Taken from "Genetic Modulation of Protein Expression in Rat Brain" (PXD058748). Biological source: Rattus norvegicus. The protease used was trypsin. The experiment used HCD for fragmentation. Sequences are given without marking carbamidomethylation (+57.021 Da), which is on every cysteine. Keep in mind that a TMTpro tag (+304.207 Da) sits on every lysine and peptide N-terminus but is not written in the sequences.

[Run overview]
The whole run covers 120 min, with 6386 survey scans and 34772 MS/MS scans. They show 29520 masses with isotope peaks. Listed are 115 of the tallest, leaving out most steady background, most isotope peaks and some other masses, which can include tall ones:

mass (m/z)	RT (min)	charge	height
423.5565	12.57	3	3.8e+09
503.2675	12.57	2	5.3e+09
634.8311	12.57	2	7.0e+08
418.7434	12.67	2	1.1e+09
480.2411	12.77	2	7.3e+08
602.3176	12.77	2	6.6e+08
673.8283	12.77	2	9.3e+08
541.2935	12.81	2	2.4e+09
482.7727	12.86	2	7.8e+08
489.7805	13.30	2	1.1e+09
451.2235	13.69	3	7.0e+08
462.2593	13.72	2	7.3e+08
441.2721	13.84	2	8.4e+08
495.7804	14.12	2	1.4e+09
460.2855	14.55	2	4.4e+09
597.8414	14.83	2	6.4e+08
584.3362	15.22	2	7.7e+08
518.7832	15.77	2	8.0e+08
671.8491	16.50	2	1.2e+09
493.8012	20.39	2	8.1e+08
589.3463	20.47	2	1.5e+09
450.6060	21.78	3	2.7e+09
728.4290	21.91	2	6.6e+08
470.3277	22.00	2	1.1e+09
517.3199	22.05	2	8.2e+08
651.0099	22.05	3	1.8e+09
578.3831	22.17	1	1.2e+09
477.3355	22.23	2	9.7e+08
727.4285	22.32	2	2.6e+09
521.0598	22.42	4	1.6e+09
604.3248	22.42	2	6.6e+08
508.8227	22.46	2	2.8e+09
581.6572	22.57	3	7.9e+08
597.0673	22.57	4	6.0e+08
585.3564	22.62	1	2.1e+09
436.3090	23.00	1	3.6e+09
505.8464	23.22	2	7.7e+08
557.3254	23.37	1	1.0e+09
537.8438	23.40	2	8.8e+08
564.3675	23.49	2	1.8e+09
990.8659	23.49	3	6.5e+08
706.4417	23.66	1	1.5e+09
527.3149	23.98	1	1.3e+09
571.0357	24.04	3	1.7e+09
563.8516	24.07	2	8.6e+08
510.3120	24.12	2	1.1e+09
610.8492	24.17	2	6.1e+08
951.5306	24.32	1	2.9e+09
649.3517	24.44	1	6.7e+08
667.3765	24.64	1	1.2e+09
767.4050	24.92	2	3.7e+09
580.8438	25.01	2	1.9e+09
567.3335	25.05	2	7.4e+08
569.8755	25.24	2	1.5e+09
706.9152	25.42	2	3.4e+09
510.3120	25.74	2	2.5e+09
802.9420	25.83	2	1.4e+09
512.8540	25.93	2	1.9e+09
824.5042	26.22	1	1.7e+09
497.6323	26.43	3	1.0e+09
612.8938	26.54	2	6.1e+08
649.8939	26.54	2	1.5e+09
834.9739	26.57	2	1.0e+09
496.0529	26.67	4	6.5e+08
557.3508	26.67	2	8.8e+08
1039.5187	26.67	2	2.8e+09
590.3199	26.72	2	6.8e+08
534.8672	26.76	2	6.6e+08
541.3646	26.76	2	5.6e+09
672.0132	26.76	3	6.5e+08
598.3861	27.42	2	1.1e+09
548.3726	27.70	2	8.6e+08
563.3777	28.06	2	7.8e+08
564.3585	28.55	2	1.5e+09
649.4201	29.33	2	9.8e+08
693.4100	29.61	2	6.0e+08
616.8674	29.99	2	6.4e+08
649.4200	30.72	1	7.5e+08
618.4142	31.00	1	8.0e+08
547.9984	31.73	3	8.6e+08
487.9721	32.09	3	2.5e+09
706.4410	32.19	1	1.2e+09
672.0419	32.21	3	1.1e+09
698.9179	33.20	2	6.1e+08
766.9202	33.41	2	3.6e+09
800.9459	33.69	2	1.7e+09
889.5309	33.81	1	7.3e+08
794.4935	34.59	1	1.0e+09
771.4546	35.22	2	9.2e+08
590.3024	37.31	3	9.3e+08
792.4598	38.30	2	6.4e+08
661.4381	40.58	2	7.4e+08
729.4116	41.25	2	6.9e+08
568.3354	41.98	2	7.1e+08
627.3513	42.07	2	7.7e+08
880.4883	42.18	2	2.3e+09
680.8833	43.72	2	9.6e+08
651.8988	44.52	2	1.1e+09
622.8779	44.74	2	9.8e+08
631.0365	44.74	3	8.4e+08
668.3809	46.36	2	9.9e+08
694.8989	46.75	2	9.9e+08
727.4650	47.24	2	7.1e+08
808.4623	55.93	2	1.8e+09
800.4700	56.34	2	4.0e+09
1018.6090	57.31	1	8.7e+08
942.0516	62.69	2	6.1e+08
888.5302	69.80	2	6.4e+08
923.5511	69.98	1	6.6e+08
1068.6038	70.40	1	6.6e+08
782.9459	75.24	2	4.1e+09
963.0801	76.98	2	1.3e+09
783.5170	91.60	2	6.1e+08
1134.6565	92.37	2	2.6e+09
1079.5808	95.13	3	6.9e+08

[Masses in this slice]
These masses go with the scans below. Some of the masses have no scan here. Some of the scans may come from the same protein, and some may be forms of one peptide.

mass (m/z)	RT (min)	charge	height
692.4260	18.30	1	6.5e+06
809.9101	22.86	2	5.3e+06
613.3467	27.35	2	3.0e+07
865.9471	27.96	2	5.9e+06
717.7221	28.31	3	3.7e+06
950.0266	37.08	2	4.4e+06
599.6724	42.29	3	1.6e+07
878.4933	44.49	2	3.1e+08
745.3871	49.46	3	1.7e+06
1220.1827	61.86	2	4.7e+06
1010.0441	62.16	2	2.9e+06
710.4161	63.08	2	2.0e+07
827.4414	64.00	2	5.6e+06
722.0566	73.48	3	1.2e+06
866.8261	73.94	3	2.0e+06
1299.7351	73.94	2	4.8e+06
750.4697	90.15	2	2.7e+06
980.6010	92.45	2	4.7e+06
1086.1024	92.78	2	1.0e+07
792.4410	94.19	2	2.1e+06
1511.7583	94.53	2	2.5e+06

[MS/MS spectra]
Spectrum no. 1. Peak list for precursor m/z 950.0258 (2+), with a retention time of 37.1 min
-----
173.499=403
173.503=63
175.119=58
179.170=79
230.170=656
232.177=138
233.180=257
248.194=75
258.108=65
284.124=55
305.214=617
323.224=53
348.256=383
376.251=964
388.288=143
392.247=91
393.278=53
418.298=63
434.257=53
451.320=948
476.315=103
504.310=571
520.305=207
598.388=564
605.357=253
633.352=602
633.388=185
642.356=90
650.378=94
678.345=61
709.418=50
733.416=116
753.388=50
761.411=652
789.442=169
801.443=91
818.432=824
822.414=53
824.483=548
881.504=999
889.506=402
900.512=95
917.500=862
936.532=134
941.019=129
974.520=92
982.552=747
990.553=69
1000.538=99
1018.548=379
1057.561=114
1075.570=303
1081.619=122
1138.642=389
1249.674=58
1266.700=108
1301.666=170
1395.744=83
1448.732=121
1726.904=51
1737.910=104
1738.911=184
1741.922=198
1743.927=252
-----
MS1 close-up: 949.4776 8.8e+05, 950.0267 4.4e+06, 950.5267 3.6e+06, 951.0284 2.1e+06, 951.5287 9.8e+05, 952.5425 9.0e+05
Assignment: AQEQGVTGPEFK
Conf.: 99%
Next best: -
From: Kinesin-like protein KIF21B (Kif21b, F1M5N7)
What each peak is:
451.320 → y1
598.388 → y2
824.483 → y4
881.504 → y5
982.552 → y6
1081.619 → y7
1138.642 → y8
1266.700 → y9
1395.744 → y10
376.251 → b1
504.310 → b2
633.352 → b3
761.411 → b4
818.432 → b5
917.500 → b6
1018.548 → b7
1075.570 → b8
1301.666 → b10
1448.732 → b11
709.418 → y3-H2O
1249.674 → y9-NH3
1000.538 → b7-H2O
1057.561 → b8-H2O
348.256 → a1
476.315 → a2
605.357 → a3
733.416 → a4
889.506 → a6
990.553 → a7
941.019 → p-H2O²⁺
258.108 → int QE
284.124 → int GPE
305.214 → whole tag

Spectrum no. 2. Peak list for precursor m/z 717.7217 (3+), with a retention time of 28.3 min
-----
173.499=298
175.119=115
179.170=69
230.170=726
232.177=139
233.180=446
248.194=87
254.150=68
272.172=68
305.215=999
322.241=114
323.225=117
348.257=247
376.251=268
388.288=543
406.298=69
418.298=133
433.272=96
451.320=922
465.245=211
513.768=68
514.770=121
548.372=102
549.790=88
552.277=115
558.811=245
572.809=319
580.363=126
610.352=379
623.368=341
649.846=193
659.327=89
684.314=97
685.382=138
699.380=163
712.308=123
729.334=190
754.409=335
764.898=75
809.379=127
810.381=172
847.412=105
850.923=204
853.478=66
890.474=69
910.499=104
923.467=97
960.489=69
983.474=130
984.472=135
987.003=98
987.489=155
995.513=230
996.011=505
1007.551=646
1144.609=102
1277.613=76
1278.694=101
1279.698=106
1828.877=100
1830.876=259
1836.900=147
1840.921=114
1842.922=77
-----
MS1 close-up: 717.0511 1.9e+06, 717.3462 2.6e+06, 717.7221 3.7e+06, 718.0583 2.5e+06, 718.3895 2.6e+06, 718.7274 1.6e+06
Assignment: CSCKPGVMGDK
Conf.: 99%
Next best: -
From: Laminin subunit gamma-1 (Lamc1, F1MAA7)
What each peak is:
451.320 → y1
623.368 → y3
754.409 → y4
853.478 → y5
910.499 → y6
1007.551 → y7
465.245 → b1
552.277 → b2
712.308 → b3
1144.609 → b4
572.809 → b4²⁺
649.846 → b6²⁺
699.380 → b7²⁺
764.898 → b8²⁺
850.923 → b10²⁺
684.314 → a3
254.150 → int PGV
305.215 → whole tag

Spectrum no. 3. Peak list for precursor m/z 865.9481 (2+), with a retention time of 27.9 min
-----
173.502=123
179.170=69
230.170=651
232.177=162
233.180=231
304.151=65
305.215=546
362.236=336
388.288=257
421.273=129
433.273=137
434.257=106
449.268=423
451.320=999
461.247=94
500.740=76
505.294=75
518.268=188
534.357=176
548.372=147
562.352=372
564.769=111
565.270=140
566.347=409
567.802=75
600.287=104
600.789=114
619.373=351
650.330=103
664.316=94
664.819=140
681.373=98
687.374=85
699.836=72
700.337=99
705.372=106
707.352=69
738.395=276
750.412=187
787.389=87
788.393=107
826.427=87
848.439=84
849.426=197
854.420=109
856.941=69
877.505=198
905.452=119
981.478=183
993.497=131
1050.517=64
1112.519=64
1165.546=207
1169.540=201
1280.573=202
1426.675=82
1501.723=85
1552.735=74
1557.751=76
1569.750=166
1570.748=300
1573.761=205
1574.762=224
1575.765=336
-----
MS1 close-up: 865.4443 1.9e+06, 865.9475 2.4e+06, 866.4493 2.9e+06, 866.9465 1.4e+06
Assignment: GSLGMDQGDDK
Conf.: 99%
Next best: -
From: Signal-induced proliferation-associated 1-like protein 1 (Sipa1l1, O35412)
What each peak is:
451.320 → y1
566.347 → y2
681.373 → y3
738.395 → y4
981.478 → y6
1112.519 → y7
1169.540 → y8
362.236 → b1
449.268 → b2
562.352 → b3
619.373 → b4
750.412 → b5
993.497 → b7
1050.517 → b8
1165.546 → b9
1280.573 → b10
848.439 → y5-H2O
849.426 → y5-NH3
421.273 → a2
534.357 → a3
856.941 → p-H2O²⁺
305.215 → whole tag

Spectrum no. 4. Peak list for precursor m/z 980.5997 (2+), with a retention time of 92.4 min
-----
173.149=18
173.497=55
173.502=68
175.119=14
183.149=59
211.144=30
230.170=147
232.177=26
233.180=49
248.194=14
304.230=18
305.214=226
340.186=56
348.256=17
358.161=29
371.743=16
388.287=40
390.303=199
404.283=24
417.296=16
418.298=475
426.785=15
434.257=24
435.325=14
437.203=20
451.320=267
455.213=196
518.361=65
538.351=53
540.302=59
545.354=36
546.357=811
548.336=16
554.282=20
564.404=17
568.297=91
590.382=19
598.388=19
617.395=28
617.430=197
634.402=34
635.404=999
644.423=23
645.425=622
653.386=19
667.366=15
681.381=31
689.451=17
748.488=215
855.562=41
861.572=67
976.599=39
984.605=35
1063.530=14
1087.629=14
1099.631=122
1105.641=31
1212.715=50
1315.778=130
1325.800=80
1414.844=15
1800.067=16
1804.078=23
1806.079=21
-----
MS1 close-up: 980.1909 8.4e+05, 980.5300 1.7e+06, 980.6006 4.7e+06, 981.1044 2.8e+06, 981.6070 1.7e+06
Assignment: IQVPIEDILPSK
Conf.: 99%
Next best: -
From: Nuclear receptor coactivator 7 (Ncoa7, F1LWN1)
What each peak is:
451.320 → y1
538.351 → y2
635.404 → y3
748.488 → y4
861.572 → y5
976.599 → y6
1105.641 → y7
1315.778 → y9
1414.844 → y10
418.298 → b1
546.357 → b2
645.425 → b3
855.562 → b5
984.605 → b6
1099.631 → b7
1212.715 → b8
1325.800 → b9
617.395 → y3-H2O
1087.629 → y7-H2O
390.303 → a1
518.361 → a2
617.430 → a3
183.149 → int PI-CO
211.144 → int PI
340.186 → int PIE
358.161 → int IED
455.213 → int PIED
568.297 → int PIEDI
681.381 → int PIEDIL
305.214 → whole tag

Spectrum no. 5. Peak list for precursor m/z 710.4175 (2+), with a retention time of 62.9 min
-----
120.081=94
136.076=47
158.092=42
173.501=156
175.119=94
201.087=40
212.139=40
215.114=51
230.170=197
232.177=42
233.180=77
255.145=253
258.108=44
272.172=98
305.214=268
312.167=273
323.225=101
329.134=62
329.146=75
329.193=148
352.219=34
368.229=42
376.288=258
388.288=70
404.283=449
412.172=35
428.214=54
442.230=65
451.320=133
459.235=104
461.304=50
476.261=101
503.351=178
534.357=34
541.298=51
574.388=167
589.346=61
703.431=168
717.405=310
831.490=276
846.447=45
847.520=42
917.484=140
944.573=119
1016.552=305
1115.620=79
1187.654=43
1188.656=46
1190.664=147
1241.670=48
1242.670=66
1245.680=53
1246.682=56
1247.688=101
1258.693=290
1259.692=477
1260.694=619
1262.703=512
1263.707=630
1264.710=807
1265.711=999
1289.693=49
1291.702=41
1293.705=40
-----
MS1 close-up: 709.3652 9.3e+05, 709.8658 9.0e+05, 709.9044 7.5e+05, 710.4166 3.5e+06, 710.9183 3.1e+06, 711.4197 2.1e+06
Assignment: VVAEQLFGPR
Conf.: 99%
Next best: -
From: Retinaldehyde-binding protein 1 (Rlbp1, A6JC48)
What each peak is:
175.119 → y1
272.172 → y2
329.193 → y3
476.261 → y4
589.346 → y5
717.405 → y6
846.447 → y7
917.484 → y8
1016.552 → y9
404.283 → b1
503.351 → b2
574.388 → b3
703.431 → b4
831.490 → b5
944.573 → b6
158.092 → y1-NH3
255.145 → y2-NH3
312.167 → y3-NH3
459.235 → y4-NH3
376.288 → a1
329.146 → int AEQ
428.214 → int VAEQ
442.230 → int AEQL
120.081 → immonium F
305.214 → whole tag

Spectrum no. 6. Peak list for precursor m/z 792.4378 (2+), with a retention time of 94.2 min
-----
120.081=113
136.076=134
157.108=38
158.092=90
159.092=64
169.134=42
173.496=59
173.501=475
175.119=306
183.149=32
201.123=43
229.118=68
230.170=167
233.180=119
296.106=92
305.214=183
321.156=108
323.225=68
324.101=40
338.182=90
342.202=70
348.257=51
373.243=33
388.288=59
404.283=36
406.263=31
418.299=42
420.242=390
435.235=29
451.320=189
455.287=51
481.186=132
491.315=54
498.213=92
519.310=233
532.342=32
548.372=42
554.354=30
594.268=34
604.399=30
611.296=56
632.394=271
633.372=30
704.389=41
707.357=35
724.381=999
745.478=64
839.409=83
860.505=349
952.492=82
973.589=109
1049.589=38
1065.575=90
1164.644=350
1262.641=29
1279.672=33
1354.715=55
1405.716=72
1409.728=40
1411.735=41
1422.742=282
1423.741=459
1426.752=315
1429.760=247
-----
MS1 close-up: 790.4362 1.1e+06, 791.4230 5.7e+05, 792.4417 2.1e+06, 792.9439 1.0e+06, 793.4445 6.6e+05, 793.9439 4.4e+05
Assignment: DVIIDLLCYR
Conf.: 90%
Next best: -
From: 2-oxoadipate dehydrogenase complex component E1 (Dhtkd1, Q4KLP0)
What each peak is:
175.119 → y1
338.182 → y2
498.213 → y3
611.296 → y4
724.381 → y5
839.409 → y6
952.492 → y7
1065.575 → y8
1164.644 → y9
420.242 → b1
519.310 → b2
632.394 → b3
745.478 → b4
860.505 → b5
973.589 → b6
157.108 → y1-H2O
158.092 → y1-NH3
321.156 → y2-NH3
481.186 → y3-NH3
594.268 → y4-NH3
707.357 → y5-NH3
491.315 → a2
604.399 → a3
201.123 → int ID-CO
229.118 → int ID
296.106 → int CY-CO
324.101 → int CY
342.202 → int IID
455.287 → int IIDL
136.076 → immonium Y
305.214 → whole tag

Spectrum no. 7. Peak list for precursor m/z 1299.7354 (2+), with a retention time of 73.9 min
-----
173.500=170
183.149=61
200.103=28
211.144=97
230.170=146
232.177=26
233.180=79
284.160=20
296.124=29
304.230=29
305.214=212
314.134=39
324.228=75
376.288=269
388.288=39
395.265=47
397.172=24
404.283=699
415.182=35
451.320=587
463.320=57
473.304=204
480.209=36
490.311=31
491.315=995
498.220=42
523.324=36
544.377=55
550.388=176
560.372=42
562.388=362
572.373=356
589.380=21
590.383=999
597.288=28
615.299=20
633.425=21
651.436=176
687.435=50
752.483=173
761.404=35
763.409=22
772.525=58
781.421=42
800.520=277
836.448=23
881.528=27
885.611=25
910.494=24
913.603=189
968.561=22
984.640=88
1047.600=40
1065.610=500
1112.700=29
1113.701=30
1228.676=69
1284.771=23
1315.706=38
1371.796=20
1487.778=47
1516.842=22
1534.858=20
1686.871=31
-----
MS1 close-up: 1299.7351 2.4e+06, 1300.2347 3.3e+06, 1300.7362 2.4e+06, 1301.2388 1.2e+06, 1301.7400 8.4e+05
Assignment: VSVPLIAQGNSYPSETTVK
Conf.: 99%
Next best: -
From: Laminin subunit gamma-1 (Lamc1, F1MAA7)
What each peak is:
451.320 → y1
550.388 → y2
651.436 → y3
752.483 → y4
881.528 → y5
968.561 → y6
1065.610 → y7
1228.676 → y8
1315.706 → y9
404.283 → b1
491.315 → b2
590.383 → b3
687.435 → b4
800.520 → b5
913.603 → b6
984.640 → b7
1112.700 → b8
633.425 → y3-H2O
1047.600 → y7-H2O
473.304 → b2-H2O
572.373 → b3-H2O
1516.842 → b12-NH3
376.288 → a1
463.320 → a2
562.388 → a3
772.525 → a5
885.611 → a6
183.149 → int PL-CO
200.103 → int AQ
211.144 → int PL
284.160 → int SVP
296.124 → int PSE-H2O
314.134 → int PSE
324.228 → int PLI
395.265 → int PLIA
415.182 → int PSET
523.324 → int PLIAQ
615.299 → int PSETTV
305.214 → whole tag
1113.701 → b8 isotope

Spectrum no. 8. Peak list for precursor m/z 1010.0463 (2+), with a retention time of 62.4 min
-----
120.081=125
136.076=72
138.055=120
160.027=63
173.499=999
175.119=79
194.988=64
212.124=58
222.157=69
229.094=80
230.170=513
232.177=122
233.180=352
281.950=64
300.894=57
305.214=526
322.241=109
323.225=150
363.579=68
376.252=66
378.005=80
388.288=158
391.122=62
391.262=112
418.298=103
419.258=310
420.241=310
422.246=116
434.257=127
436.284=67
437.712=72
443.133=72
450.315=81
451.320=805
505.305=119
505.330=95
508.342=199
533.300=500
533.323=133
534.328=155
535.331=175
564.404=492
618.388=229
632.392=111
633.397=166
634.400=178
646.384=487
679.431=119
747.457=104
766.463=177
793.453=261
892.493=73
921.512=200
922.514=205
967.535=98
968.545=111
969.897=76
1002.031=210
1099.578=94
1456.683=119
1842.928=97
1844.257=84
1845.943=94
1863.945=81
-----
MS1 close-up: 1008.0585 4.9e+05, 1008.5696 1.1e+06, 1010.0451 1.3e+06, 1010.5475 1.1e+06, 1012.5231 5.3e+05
Assignment: NNLFQMSNSDIK
Conf.: 99%
Next best: -
From: Transmembrane anterior posterior transformation 1 (Tapt1, A0A8I6A632)
What each peak is:
451.320 → y1
564.404 → y2
679.431 → y3
766.463 → y4
967.535 → y6
419.258 → b1
533.300 → b2
646.384 → b3
793.453 → b4
921.512 → b5
391.262 → a1
505.305 → a2
618.388 → a3
120.081 → immonium F
305.214 → whole tag
922.514 → b5 isotope
968.545 → y6 isotope

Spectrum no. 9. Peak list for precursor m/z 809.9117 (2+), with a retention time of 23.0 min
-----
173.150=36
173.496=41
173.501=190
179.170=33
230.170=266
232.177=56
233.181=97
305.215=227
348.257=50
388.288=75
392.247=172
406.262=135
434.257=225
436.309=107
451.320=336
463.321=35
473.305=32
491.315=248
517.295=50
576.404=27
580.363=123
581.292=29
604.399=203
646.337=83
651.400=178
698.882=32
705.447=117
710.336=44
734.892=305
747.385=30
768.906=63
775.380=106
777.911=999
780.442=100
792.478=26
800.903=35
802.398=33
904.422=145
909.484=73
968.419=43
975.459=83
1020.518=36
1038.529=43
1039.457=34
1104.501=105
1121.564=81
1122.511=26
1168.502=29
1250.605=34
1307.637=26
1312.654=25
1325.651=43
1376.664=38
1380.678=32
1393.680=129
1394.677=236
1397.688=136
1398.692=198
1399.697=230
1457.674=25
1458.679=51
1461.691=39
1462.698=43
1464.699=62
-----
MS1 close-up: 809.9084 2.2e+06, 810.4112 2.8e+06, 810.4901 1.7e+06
Assignment: EM[+15.9949]EEEAEK
Conf.: 99%
Next best: -
From: Polyadenylate-binding protein 2 (Pabpn1, A0A8I6A5F1)
What each peak is:
451.320 → y1
580.363 → y2
651.400 → y3
780.442 → y4
909.484 → y5
1038.529 → y6
434.257 → b1
581.292 → b2
710.336 → b3
968.419 → b5
1039.457 → b6
1168.502 → b7
1020.518 → y6-H2O
1121.564 → y7-CH4SO
517.295 → b2-CH4SO
646.337 → b3-CH4SO
775.380 → b4-CH4SO
904.422 → b5-CH4SO
975.459 → b6-CH4SO
1104.501 → b7-CH4SO
406.262 → a1
777.911 → p-CH4SO²⁺
800.903 → p-H2O²⁺
305.215 → whole tag

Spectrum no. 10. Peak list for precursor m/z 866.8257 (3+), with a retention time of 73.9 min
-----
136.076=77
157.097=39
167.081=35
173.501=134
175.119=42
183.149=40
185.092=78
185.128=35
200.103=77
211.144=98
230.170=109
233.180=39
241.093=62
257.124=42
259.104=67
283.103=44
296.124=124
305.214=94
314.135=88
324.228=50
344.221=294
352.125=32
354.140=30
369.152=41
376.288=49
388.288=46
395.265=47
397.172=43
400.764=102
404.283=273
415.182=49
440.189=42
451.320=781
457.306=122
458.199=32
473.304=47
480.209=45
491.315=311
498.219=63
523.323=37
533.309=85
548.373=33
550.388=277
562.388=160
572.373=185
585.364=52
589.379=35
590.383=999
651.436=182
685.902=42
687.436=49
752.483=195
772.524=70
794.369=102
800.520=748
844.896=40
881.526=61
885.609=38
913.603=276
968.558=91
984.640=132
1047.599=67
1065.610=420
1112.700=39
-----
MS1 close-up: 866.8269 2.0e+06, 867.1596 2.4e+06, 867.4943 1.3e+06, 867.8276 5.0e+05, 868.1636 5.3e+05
The same neutral mass as scan 7, at another charge and at about the same time. The peaks in common include that scan's b8, y1, y2, y3, y4, y5, y6 and y7.
Assignment: VSVPLIAQGNSYPSETTVK
Conf.: 99%
Next best: -
From: Laminin subunit gamma-1 (Lamc1, F1MAA7)
What each peak is:
451.320 → y1
550.388 → y2
651.436 → y3
752.483 → y4
881.526 → y5
968.558 → y6
1065.610 → y7
533.309 → y7²⁺
404.283 → b1
491.315 → b2
590.383 → b3
687.436 → b4
800.520 → b5
913.603 → b6
984.640 → b7
1112.700 → b8
1047.599 → y7-H2O
473.304 → b2-H2O
572.373 → b3-H2O
376.288 → a1
562.388 → a3
772.524 → a5
885.609 → a6
157.097 → int PS-CO
167.081 → int PS-H2O
183.149 → int PL-CO
185.092 → int PS
185.128 → int IA
200.103 → int AQ
211.144 → int PL
241.093 → int GNS-H2O
257.124 → int AQG
259.104 → int GNS
296.124 → int PSE-H2O
314.135 → int PSE
324.228 → int PLI
395.265 → int PLIA
415.182 → int PSET
523.323 → int PLIAQ
136.076 → immonium Y
305.214 → whole tag

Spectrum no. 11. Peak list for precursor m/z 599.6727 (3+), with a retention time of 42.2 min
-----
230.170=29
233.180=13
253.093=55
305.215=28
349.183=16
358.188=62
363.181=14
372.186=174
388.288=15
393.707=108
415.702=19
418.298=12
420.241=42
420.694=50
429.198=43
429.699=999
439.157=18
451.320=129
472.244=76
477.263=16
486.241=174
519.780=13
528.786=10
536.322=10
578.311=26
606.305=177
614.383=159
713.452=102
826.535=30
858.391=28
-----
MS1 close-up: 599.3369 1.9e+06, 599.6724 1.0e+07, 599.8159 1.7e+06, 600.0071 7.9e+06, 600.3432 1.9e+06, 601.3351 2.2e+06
Assignment: DGEHDLIVYK
Conf.: 99%
Next best: -
From: Dedicator of cyto-kinesis 1 (Dock1, A0ABK0LYE1)
What each peak is:
451.320 → y1
614.383 → y2
713.452 → y3
826.535 → y4
420.241 → b1
477.263 → b2
606.305 → b3
372.186 → b4²⁺
858.391 → b5
429.699 → b5²⁺
486.241 → b6²⁺
363.181 → b4-H2O²⁺
420.694 → b5-H2O²⁺
578.311 → a3
253.093 → int HD
439.157 → int GEHD
305.215 → whole tag

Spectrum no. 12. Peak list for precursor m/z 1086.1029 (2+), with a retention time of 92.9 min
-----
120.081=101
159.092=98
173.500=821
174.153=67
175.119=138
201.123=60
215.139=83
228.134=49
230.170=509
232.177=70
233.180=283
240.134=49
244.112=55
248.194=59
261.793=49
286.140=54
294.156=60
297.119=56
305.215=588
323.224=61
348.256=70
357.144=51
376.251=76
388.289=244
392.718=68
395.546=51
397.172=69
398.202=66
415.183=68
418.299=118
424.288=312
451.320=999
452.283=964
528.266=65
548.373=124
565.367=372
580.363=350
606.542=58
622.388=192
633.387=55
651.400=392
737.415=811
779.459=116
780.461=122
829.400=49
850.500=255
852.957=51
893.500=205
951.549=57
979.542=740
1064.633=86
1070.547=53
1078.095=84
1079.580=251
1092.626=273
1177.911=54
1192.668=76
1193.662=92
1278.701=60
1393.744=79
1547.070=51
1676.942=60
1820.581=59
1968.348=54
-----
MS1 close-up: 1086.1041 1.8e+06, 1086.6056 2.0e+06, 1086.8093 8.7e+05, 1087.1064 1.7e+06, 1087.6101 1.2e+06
Assignment: FLGDIEIWNQAEK
Conf.: 99%
Next best: -
From: Threonine--tRNA ligase 1, cytoplasmic (Tars1, Q5XHY5)
What each peak is:
451.320 → y1
580.363 → y2
651.400 → y3
779.459 → y4
893.500 → y5
1079.580 → y6
1192.668 → y7
452.283 → b1
565.367 → b2
622.388 → b3
737.415 → b4
850.500 → b5
979.542 → b6
1092.626 → b7
1278.701 → b8
633.387 → y3-H2O
424.288 → a1
951.549 → a6
1064.633 → a7
286.140 → int LGD
415.183 → int GDIE
120.081 → immonium F
159.092 → immonium W
305.215 → whole tag
1193.662 → y7 isotope

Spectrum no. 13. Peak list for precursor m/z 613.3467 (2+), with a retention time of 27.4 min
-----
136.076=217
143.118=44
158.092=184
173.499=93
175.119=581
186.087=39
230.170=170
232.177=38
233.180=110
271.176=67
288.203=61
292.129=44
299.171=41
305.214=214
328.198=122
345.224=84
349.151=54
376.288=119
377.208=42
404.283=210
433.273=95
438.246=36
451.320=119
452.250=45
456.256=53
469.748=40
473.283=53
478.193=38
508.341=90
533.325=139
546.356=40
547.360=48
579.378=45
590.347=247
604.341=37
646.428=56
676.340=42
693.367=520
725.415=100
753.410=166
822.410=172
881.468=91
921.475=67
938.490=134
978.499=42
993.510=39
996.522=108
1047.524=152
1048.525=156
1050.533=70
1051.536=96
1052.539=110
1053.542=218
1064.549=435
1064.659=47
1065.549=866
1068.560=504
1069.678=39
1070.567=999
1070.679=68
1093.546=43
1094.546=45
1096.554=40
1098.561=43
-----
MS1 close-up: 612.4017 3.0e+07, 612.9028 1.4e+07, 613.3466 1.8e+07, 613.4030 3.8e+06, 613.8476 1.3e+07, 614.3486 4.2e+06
Assignment: VEGYQGLR
Conf.: 70%
Next best: -
What each peak is:
175.119 → y1
288.203 → y2
345.224 → y3
473.283 → y4
693.367 → y6
822.410 → y7
404.283 → b1
533.325 → b2
590.347 → b3
753.410 → b4
881.468 → b5
938.490 → b6
158.092 → y1-NH3
271.176 → y2-NH3
328.198 → y3-NH3
456.256 → y4-NH3
676.340 → y6-NH3
376.288 → a1
725.415 → a4
604.341 → p-H2O²⁺
299.171 → int QGL
349.151 → int GYQ
478.193 → int EGYQ
136.076 → immonium Y
305.214 → whole tag

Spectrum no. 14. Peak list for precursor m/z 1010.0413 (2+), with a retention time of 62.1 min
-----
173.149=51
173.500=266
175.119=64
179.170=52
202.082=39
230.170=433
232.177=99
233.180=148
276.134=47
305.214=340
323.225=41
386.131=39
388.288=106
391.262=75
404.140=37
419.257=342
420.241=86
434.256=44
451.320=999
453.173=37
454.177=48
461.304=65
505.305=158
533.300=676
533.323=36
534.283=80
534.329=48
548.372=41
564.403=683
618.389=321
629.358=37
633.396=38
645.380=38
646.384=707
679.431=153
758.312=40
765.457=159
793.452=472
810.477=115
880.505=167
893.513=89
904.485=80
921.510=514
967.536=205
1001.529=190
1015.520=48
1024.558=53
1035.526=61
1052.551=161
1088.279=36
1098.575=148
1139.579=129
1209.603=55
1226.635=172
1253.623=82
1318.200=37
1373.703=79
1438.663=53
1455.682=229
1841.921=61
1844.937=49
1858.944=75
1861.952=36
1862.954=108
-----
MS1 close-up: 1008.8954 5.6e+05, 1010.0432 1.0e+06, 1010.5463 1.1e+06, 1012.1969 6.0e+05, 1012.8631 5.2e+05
The same precursor as scan 8 and at about the same time. Recurring here: scan 8's b2, b3, b4, b5, y1, y2, y3 and y6.
Assignment: NNLFQMSNSDIK
Conf.: 99%
Next best: -
From: Transmembrane anterior posterior transformation 1 (Tapt1, A0A8I6A632)
What each peak is:
451.320 → y1
564.403 → y2
679.431 → y3
880.505 → y5
967.536 → y6
1098.575 → y7
1226.635 → y8
1373.703 → y9
419.257 → b1
533.300 → b2
646.384 → b3
793.452 → b4
921.510 → b5
1052.551 → b6
1139.579 → b7
1253.623 → b8
1455.682 → b10
1209.603 → y8-NH3
629.358 → b3-NH3
904.485 → b5-NH3
1035.526 → b6-NH3
1438.663 → b10-NH3
391.262 → a1
505.305 → a2
618.389 → a3
765.457 → a4
893.513 → a5
1024.558 → a6
1001.529 → p-NH3²⁺
202.082 → int SN
276.134 → int FQ
404.140 → int SNSD
305.214 → whole tag

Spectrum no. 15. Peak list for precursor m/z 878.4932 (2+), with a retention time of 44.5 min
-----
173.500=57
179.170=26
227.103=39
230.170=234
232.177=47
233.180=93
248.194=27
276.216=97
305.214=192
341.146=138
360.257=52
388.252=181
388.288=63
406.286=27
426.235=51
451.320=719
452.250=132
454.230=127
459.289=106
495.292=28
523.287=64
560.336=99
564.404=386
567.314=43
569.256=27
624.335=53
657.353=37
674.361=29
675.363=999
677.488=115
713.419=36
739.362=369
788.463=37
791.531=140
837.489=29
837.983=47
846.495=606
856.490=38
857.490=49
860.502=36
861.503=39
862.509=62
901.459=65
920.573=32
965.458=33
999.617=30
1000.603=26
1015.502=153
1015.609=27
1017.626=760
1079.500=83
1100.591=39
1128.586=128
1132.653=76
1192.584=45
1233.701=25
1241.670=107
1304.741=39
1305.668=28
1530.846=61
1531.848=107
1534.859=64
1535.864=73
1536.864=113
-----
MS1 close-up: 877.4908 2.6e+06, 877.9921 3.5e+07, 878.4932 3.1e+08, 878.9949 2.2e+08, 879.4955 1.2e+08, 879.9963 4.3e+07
Assignment: M[+15.9949]ATDPENIIK
Conf.: 99%
Next best: -
From: Synaptophysin (Syp, P07825)
What each peak is:
451.320 → y1
564.404 → y2
677.488 → y3
791.531 → y4
920.573 → y5
1017.626 → y6
1132.653 → y7
1233.701 → y8
1304.741 → y9
452.250 → b1
523.287 → b2
624.335 → b3
739.362 → b4
965.458 → b6
1079.500 → b7
1192.584 → b8
1305.668 → b9
999.617 → y6-H2O
1000.603 → y6-NH3
459.289 → b2-CH4SO
560.336 → b3-CH4SO
675.363 → b4-CH4SO
901.459 → b6-CH4SO
1015.502 → b7-CH4SO
1128.586 → b8-CH4SO
1241.670 → b9-CH4SO
495.292 → a2
846.495 → p-CH4SO²⁺
227.103 → int PE
341.146 → int PEN
454.230 → int PENI
567.314 → int PENII
305.214 → whole tag

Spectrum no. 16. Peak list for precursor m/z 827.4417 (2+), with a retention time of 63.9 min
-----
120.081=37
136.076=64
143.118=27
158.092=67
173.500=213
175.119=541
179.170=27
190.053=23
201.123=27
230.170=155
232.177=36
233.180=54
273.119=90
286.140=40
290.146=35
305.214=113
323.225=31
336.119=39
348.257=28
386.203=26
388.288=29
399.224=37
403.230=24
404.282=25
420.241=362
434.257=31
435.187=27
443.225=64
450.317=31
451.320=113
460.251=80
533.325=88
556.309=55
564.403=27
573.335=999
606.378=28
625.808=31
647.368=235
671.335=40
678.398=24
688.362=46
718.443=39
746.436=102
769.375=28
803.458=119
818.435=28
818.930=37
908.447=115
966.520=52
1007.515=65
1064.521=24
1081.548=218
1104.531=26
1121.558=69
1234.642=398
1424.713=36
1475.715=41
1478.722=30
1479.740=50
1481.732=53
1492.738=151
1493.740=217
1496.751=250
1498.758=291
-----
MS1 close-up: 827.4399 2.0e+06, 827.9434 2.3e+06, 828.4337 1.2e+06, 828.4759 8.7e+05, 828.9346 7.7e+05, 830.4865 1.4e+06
Assignment: DLNVGYDIGLDR
Conf.: 99%
Next best: -
From: Inward rectifier potassium channel 4 (Kcnj4, P52190)
What each peak is:
175.119 → y1
290.146 → y2
403.230 → y3
460.251 → y4
573.335 → y5
688.362 → y6
908.447 → y8
1007.515 → y9
1121.558 → y10
1234.642 → y11
420.241 → b1
533.325 → b2
647.368 → b3
746.436 → b4
803.458 → b5
966.520 → b6
1081.548 → b7
158.092 → y1-NH3
273.119 → y2-NH3
386.203 → y3-NH3
443.225 → y4-NH3
556.309 → y5-NH3
671.335 → y6-NH3
1104.531 → y10-NH3
1064.521 → b7-NH3
718.443 → a4
818.435 → p-H2O²⁺
818.930 → p-NH3²⁺
286.140 → int DIG
336.119 → int GYD
399.224 → int DIGL
435.187 → int VGYD
136.076 → immonium Y
305.214 → whole tag

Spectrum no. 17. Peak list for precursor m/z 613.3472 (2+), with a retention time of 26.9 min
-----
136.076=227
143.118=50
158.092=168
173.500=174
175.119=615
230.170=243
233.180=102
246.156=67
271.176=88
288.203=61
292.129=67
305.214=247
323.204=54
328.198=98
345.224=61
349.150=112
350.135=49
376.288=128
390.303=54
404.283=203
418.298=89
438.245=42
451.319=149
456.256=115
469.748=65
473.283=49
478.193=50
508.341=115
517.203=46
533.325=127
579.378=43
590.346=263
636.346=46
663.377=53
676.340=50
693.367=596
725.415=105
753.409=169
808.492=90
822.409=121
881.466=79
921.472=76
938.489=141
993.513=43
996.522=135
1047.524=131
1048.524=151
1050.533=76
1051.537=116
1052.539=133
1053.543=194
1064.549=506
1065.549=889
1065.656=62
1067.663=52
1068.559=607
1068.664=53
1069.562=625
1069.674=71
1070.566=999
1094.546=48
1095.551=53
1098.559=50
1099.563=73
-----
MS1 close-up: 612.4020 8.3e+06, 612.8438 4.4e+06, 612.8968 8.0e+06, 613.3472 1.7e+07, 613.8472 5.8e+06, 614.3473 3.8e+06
Assignment: VEGYQGLR
Conf.: 60%
Next best: VEGYQLGR, probability 10%
What each peak is for the first candidate:
175.119 → y1
288.203 → y2
345.224 → y3
473.283 → y4
636.346 → y5
693.367 → y6
822.409 → y7
404.283 → b1
533.325 → b2
590.346 → b3
753.409 → b4
881.466 → b5
938.489 → b6
158.092 → y1-NH3
271.176 → y2-NH3
328.198 → y3-NH3
456.256 → y4-NH3
676.340 → y6-NH3
376.288 → a1
725.415 → a4
349.150 → int GYQ
350.135 → int EGY
478.193 → int EGYQ
136.076 → immonium Y
305.214 → whole tag

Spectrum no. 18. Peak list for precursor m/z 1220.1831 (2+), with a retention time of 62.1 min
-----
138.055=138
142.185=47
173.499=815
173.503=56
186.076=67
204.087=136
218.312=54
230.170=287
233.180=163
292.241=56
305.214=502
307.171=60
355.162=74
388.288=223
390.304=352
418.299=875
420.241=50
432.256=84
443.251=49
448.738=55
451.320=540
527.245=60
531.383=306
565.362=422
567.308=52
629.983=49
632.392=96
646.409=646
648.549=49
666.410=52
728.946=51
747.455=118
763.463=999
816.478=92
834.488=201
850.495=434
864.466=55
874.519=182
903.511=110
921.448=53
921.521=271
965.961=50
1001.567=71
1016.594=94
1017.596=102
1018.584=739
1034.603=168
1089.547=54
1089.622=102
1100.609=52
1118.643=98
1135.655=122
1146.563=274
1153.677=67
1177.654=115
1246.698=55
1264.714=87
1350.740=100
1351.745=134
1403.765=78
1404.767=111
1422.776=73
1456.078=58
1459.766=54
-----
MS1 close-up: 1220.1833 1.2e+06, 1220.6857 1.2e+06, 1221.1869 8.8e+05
Assignment: ILDTSSLTQSAPASPTNK
Conf.: 99%
Next best: -
From: Regulatory associated protein of MTOR, complex 1 (Rptor, D3ZDU2)
What each peak is:
451.320 → y1
565.362 → y2
666.410 → y3
763.463 → y4
850.495 → y5
1018.584 → y7
1089.622 → y8
418.299 → b1
531.383 → b2
646.409 → b3
747.455 → b4
834.488 → b5
921.521 → b6
1034.603 → b7
1135.655 → b8
1350.740 → b10
1001.567 → y7-NH3
816.478 → b5-H2O
903.511 → b6-H2O
1016.594 → b7-H2O
1403.765 → b11-H2O
390.304 → a1
305.214 → whole tag
1017.596 → b7-H2O isotope
1351.745 → b10 isotope
1404.767 → b11-H2O isotope

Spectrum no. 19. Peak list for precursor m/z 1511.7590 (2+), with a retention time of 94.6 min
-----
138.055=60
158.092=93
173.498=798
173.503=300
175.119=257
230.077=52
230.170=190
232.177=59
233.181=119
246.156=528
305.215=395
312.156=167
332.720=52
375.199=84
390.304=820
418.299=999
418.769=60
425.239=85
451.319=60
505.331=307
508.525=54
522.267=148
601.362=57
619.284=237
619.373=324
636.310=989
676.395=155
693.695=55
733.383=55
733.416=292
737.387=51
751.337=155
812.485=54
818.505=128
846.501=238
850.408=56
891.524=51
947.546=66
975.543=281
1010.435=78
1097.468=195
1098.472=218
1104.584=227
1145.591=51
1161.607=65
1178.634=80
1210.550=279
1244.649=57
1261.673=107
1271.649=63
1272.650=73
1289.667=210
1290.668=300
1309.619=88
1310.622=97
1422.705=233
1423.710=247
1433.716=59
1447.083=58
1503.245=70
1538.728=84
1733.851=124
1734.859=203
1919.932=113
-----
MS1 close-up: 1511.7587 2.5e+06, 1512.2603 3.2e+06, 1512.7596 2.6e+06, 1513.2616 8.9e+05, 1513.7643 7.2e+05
Assignment: ISNGGLEEGQPVDLVLSCVDNFEAR
Conf.: 50%
Next best: LSNGGLEEGQPVDLVLSCVDNFEAR, probability 50%
From: Ubiquitin-like modifier-activating enzyme 5 (Uba5, Q5M7A4)
What each peak is for the first candidate:
175.119 → y1
246.156 → y2
375.199 → y3
522.267 → y4
636.310 → y5
751.337 → y6
850.408 → y7
1010.435 → y8
1097.468 → y9
1210.550 → y10
1309.619 → y11
1422.705 → y12
1733.851 → y15
418.299 → b1
505.331 → b2
619.373 → b3
676.395 → b4
733.416 → b5
846.501 → b6
975.543 → b7
1104.584 → b8
1161.607 → b9
1289.667 → b10
158.092 → y1-NH3
619.284 → y5-NH3
601.362 → b3-H2O
1271.649 → b10-H2O
1272.650 → b10-NH3
390.304 → a1
818.505 → a6
947.546 → a7
1261.673 → a10
1503.245 → p-NH3²⁺
230.077 → int DN
312.156 → int PVD
425.239 → int PVDL
305.215 → whole tag
1098.472 → y9 isotope
1290.668 → b10 isotope
1310.622 → y11 isotope
1423.710 → y12 isotope
1734.859 → y15 isotope

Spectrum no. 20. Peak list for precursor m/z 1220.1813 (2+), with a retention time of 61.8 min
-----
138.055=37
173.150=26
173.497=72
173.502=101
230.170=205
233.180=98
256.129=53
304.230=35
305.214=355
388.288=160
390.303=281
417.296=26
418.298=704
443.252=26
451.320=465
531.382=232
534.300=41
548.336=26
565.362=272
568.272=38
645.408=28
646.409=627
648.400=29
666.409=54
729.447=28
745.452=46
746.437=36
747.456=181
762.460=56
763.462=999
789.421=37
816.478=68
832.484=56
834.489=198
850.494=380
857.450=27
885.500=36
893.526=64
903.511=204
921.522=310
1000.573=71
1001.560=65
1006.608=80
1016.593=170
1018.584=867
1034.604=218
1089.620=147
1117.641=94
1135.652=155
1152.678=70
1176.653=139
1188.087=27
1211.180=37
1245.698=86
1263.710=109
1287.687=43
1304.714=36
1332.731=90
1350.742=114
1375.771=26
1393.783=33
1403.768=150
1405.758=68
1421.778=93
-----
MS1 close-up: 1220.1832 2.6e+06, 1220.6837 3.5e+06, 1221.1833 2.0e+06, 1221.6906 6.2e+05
The same precursor as scan 18 and at about the same time. Shared peaks include that scan's b10, y1, y2, y3, y4, y5, y7 and y8.
Assignment: ILDTSSLTQSAPASPTNK
Conf.: 99%
Next best: -
From: Regulatory associated protein of MTOR, complex 1 (Rptor, D3ZDU2)
What each peak is:
451.320 → y1
565.362 → y2
666.409 → y3
763.462 → y4
850.494 → y5
1018.584 → y7
1089.620 → y8
1176.653 → y9
1304.714 → y10
1405.758 → y11
418.298 → b1
531.382 → b2
646.409 → b3
747.456 → b4
834.489 → b5
921.522 → b6
1034.604 → b7
1135.652 → b8
1263.710 → b9
1350.742 → b10
1421.778 → b11
548.336 → y2-NH3
648.400 → y3-H2O
745.452 → y4-H2O
746.437 → y4-NH3
832.484 → y5-H2O
1000.573 → y7-H2O
1001.560 → y7-NH3
1287.687 → y10-NH3
729.447 → b4-H2O
816.478 → b5-H2O
903.511 → b6-H2O
1016.593 → b7-H2O
1117.641 → b8-H2O
1245.698 → b9-H2O
1332.731 → b10-H2O
1403.768 → b11-H2O
390.303 → a1
893.526 → a6
1006.608 → a7
1393.783 → a11
1211.180 → p-H2O²⁺
256.129 → int SAP
568.272 → int PASPTN
305.214 → whole tag

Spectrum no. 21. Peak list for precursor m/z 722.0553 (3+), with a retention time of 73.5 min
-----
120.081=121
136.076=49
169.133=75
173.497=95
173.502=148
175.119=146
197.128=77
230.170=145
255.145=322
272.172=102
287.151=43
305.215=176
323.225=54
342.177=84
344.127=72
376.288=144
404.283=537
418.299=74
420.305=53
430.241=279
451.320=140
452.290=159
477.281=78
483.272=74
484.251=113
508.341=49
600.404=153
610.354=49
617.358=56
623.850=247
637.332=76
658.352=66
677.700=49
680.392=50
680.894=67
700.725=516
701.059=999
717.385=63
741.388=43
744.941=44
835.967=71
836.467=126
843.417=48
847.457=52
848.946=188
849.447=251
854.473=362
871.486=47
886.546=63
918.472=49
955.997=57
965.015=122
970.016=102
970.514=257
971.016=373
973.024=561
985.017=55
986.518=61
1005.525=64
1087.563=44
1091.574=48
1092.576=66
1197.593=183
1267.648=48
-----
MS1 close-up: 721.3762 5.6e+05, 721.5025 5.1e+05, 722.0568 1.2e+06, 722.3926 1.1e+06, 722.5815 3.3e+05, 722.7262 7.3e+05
Assignment: VPVFRPMDLM[+15.9949]VEASPR
Conf.: 99%
Next best: -
From: Serine/threonine-protein phosphatase 2A 55 kDa regulatory subunit B alpha isoform (Ppp2r2a, P36876)
What each peak is:
175.119 → y1
272.172 → y2
430.241 → y4
658.352 → y6
918.472 → y8
404.283 → b1
600.404 → b3
452.290 → b5²⁺
623.850 → b8²⁺
680.392 → b9²⁺
255.145 → y2-NH3
342.177 → y3-NH3
741.388 → y7-CH4SO
854.473 → y8-CH4SO
1197.593 → y11-CH4SO
886.546 → b5-NH3
986.518 → b15-H2O²⁺
376.288 → a1
700.725 → p-CH4SO³⁺
344.127 → int PMD
120.081 → immonium F
305.215 → whole tag
680.894 → b9²⁺ isotope
701.059 → p-CH4SO³⁺ isotope

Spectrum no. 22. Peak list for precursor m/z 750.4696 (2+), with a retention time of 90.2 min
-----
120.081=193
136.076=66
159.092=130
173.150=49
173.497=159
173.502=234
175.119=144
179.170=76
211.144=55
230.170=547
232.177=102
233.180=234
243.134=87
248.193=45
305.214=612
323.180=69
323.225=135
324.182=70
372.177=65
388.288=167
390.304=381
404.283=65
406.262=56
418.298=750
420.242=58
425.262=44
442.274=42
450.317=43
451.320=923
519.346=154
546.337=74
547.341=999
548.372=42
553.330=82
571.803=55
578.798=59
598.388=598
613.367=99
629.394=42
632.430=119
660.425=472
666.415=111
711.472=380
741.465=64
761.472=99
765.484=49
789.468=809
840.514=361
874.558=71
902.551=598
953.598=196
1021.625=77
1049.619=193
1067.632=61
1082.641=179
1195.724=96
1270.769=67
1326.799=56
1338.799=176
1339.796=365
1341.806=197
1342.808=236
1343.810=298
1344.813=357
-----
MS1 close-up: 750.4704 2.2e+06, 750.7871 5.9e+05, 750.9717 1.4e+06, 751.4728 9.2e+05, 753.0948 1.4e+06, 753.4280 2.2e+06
Assignment: LEIELFK
Conf.: 99%
Next best: -
From: Vascular cell adhesion protein 1 (Vcam1, P29534)
What each peak is:
451.320 → y1
598.388 → y2
711.472 → y3
840.514 → y4
953.598 → y5
1082.641 → y6
418.298 → b1
547.341 → b2
660.425 → b3
789.468 → b4
902.551 → b5
1049.619 → b6
390.304 → a1
519.346 → a2
632.430 → a3
761.472 → a4
874.558 → a5
1021.625 → a6
741.465 → p-H2O²⁺
243.134 → int EI
372.177 → int EIE
120.081 → immonium F
305.214 → whole tag

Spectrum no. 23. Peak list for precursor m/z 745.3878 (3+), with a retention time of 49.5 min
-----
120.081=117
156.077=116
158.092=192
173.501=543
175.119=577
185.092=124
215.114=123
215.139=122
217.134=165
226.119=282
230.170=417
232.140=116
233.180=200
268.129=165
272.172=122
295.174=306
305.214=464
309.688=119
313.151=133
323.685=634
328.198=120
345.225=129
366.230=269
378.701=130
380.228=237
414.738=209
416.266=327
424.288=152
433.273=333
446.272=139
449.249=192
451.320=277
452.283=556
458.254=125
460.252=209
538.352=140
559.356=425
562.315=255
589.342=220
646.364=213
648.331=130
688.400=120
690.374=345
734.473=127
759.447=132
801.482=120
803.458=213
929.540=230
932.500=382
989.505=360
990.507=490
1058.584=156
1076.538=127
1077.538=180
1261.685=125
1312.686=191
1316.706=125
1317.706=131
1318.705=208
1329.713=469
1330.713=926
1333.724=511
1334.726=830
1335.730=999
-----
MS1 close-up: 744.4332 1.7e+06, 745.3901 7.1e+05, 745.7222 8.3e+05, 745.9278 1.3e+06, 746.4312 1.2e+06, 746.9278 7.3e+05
Assignment: FHGLSSPQSPFPSTPTSR
Conf.: 99%
Next best: -
From: Signal-induced proliferation-associated 1-like protein 1 (Sipa1l1, O35412)
What each peak is:
175.119 → y1
460.252 → y4
648.331 → y6
989.505 → y9
1076.538 → y10
452.283 → b1
589.342 → b2
295.174 → b2²⁺
646.364 → b3
323.685 → b3²⁺
759.447 → b4
380.228 → b4²⁺
158.092 → y1-NH3
414.738 → b5-H2O²⁺
458.254 → b6-H2O²⁺
424.288 → a1
313.151 → int SPQ
120.081 → immonium F
305.214 → whole tag
Looks chimeric with: QEQLELTLGR (2+), giving y2 232.140, y3 345.225, y4 446.272, y5 559.356, b2 562.315, y6 688.400, b3 690.374, y7 801.482, b4 803.458, y8 929.540, b5 932.500, y9 1058.584

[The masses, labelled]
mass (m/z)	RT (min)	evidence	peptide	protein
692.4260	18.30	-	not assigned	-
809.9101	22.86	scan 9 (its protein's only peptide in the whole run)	EM[+15.9949]EEEAEK	Pabpn1 (rests on one peptide)
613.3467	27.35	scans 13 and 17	VEGYQGLR (uncertain)	-
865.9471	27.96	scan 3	GSLGMDQGDDK	Sipa1l1
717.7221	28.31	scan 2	CSCKPGVMGDK	Lamc1
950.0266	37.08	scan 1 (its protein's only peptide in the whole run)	AQEQGVTGPEFK	Kif21b (rests on one peptide)
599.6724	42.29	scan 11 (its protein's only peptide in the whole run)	DGEHDLIVYK	Dock1 (rests on one peptide)
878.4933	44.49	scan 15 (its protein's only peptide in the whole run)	M[+15.9949]ATDPENIIK	Syp (rests on one peptide)
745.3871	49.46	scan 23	FHGLSSPQSPFPSTPTSR	Sipa1l1
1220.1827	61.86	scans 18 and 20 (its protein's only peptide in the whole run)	ILDTSSLTQSAPASPTNK	Rptor (rests on one peptide)
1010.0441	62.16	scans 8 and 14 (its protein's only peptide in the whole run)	NNLFQMSNSDIK	Tapt1 (rests on one peptide)
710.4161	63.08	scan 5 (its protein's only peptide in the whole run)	VVAEQLFGPR	Rlbp1 (rests on one peptide)
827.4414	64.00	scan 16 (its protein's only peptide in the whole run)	DLNVGYDIGLDR	Kcnj4 (rests on one peptide)
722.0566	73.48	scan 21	VPVFRPMDLM[+15.9949]VEASPR	Ppp2r2a
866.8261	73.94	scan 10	VSVPLIAQGNSYPSETTVK	Lamc1
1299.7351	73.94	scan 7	VSVPLIAQGNSYPSETTVK	Lamc1
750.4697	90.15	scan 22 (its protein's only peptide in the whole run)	LEIELFK	Vcam1 (rests on one peptide)
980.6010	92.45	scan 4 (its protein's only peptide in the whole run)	IQVPIEDILPSK	Ncoa7 (rests on one peptide)
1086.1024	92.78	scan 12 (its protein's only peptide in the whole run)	FLGDIEIWNQAEK	Tars1 (rests on one peptide)
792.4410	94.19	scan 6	DVIIDLLCYR	Dhtkd1
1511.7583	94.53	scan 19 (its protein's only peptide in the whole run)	ISNGGLEEGQPVDLVLSCVDNFEAR (I or L uncertain)	Uba5 (rests on one peptide)

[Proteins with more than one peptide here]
- Scans 2, 7 and 10: 2 peptides of Laminin subunit gamma-1 (Lamc1, F1MAA7). These scans cover residues 414-424 and 602-620 of its 1607 residues.
- Scans 3 and 23: 2 peptides of Signal-induced proliferation-associated 1-like protein 1 (Sipa1l1, O35412). These scans cover residues 396-406 and 1578-1595 of its 1822 residues.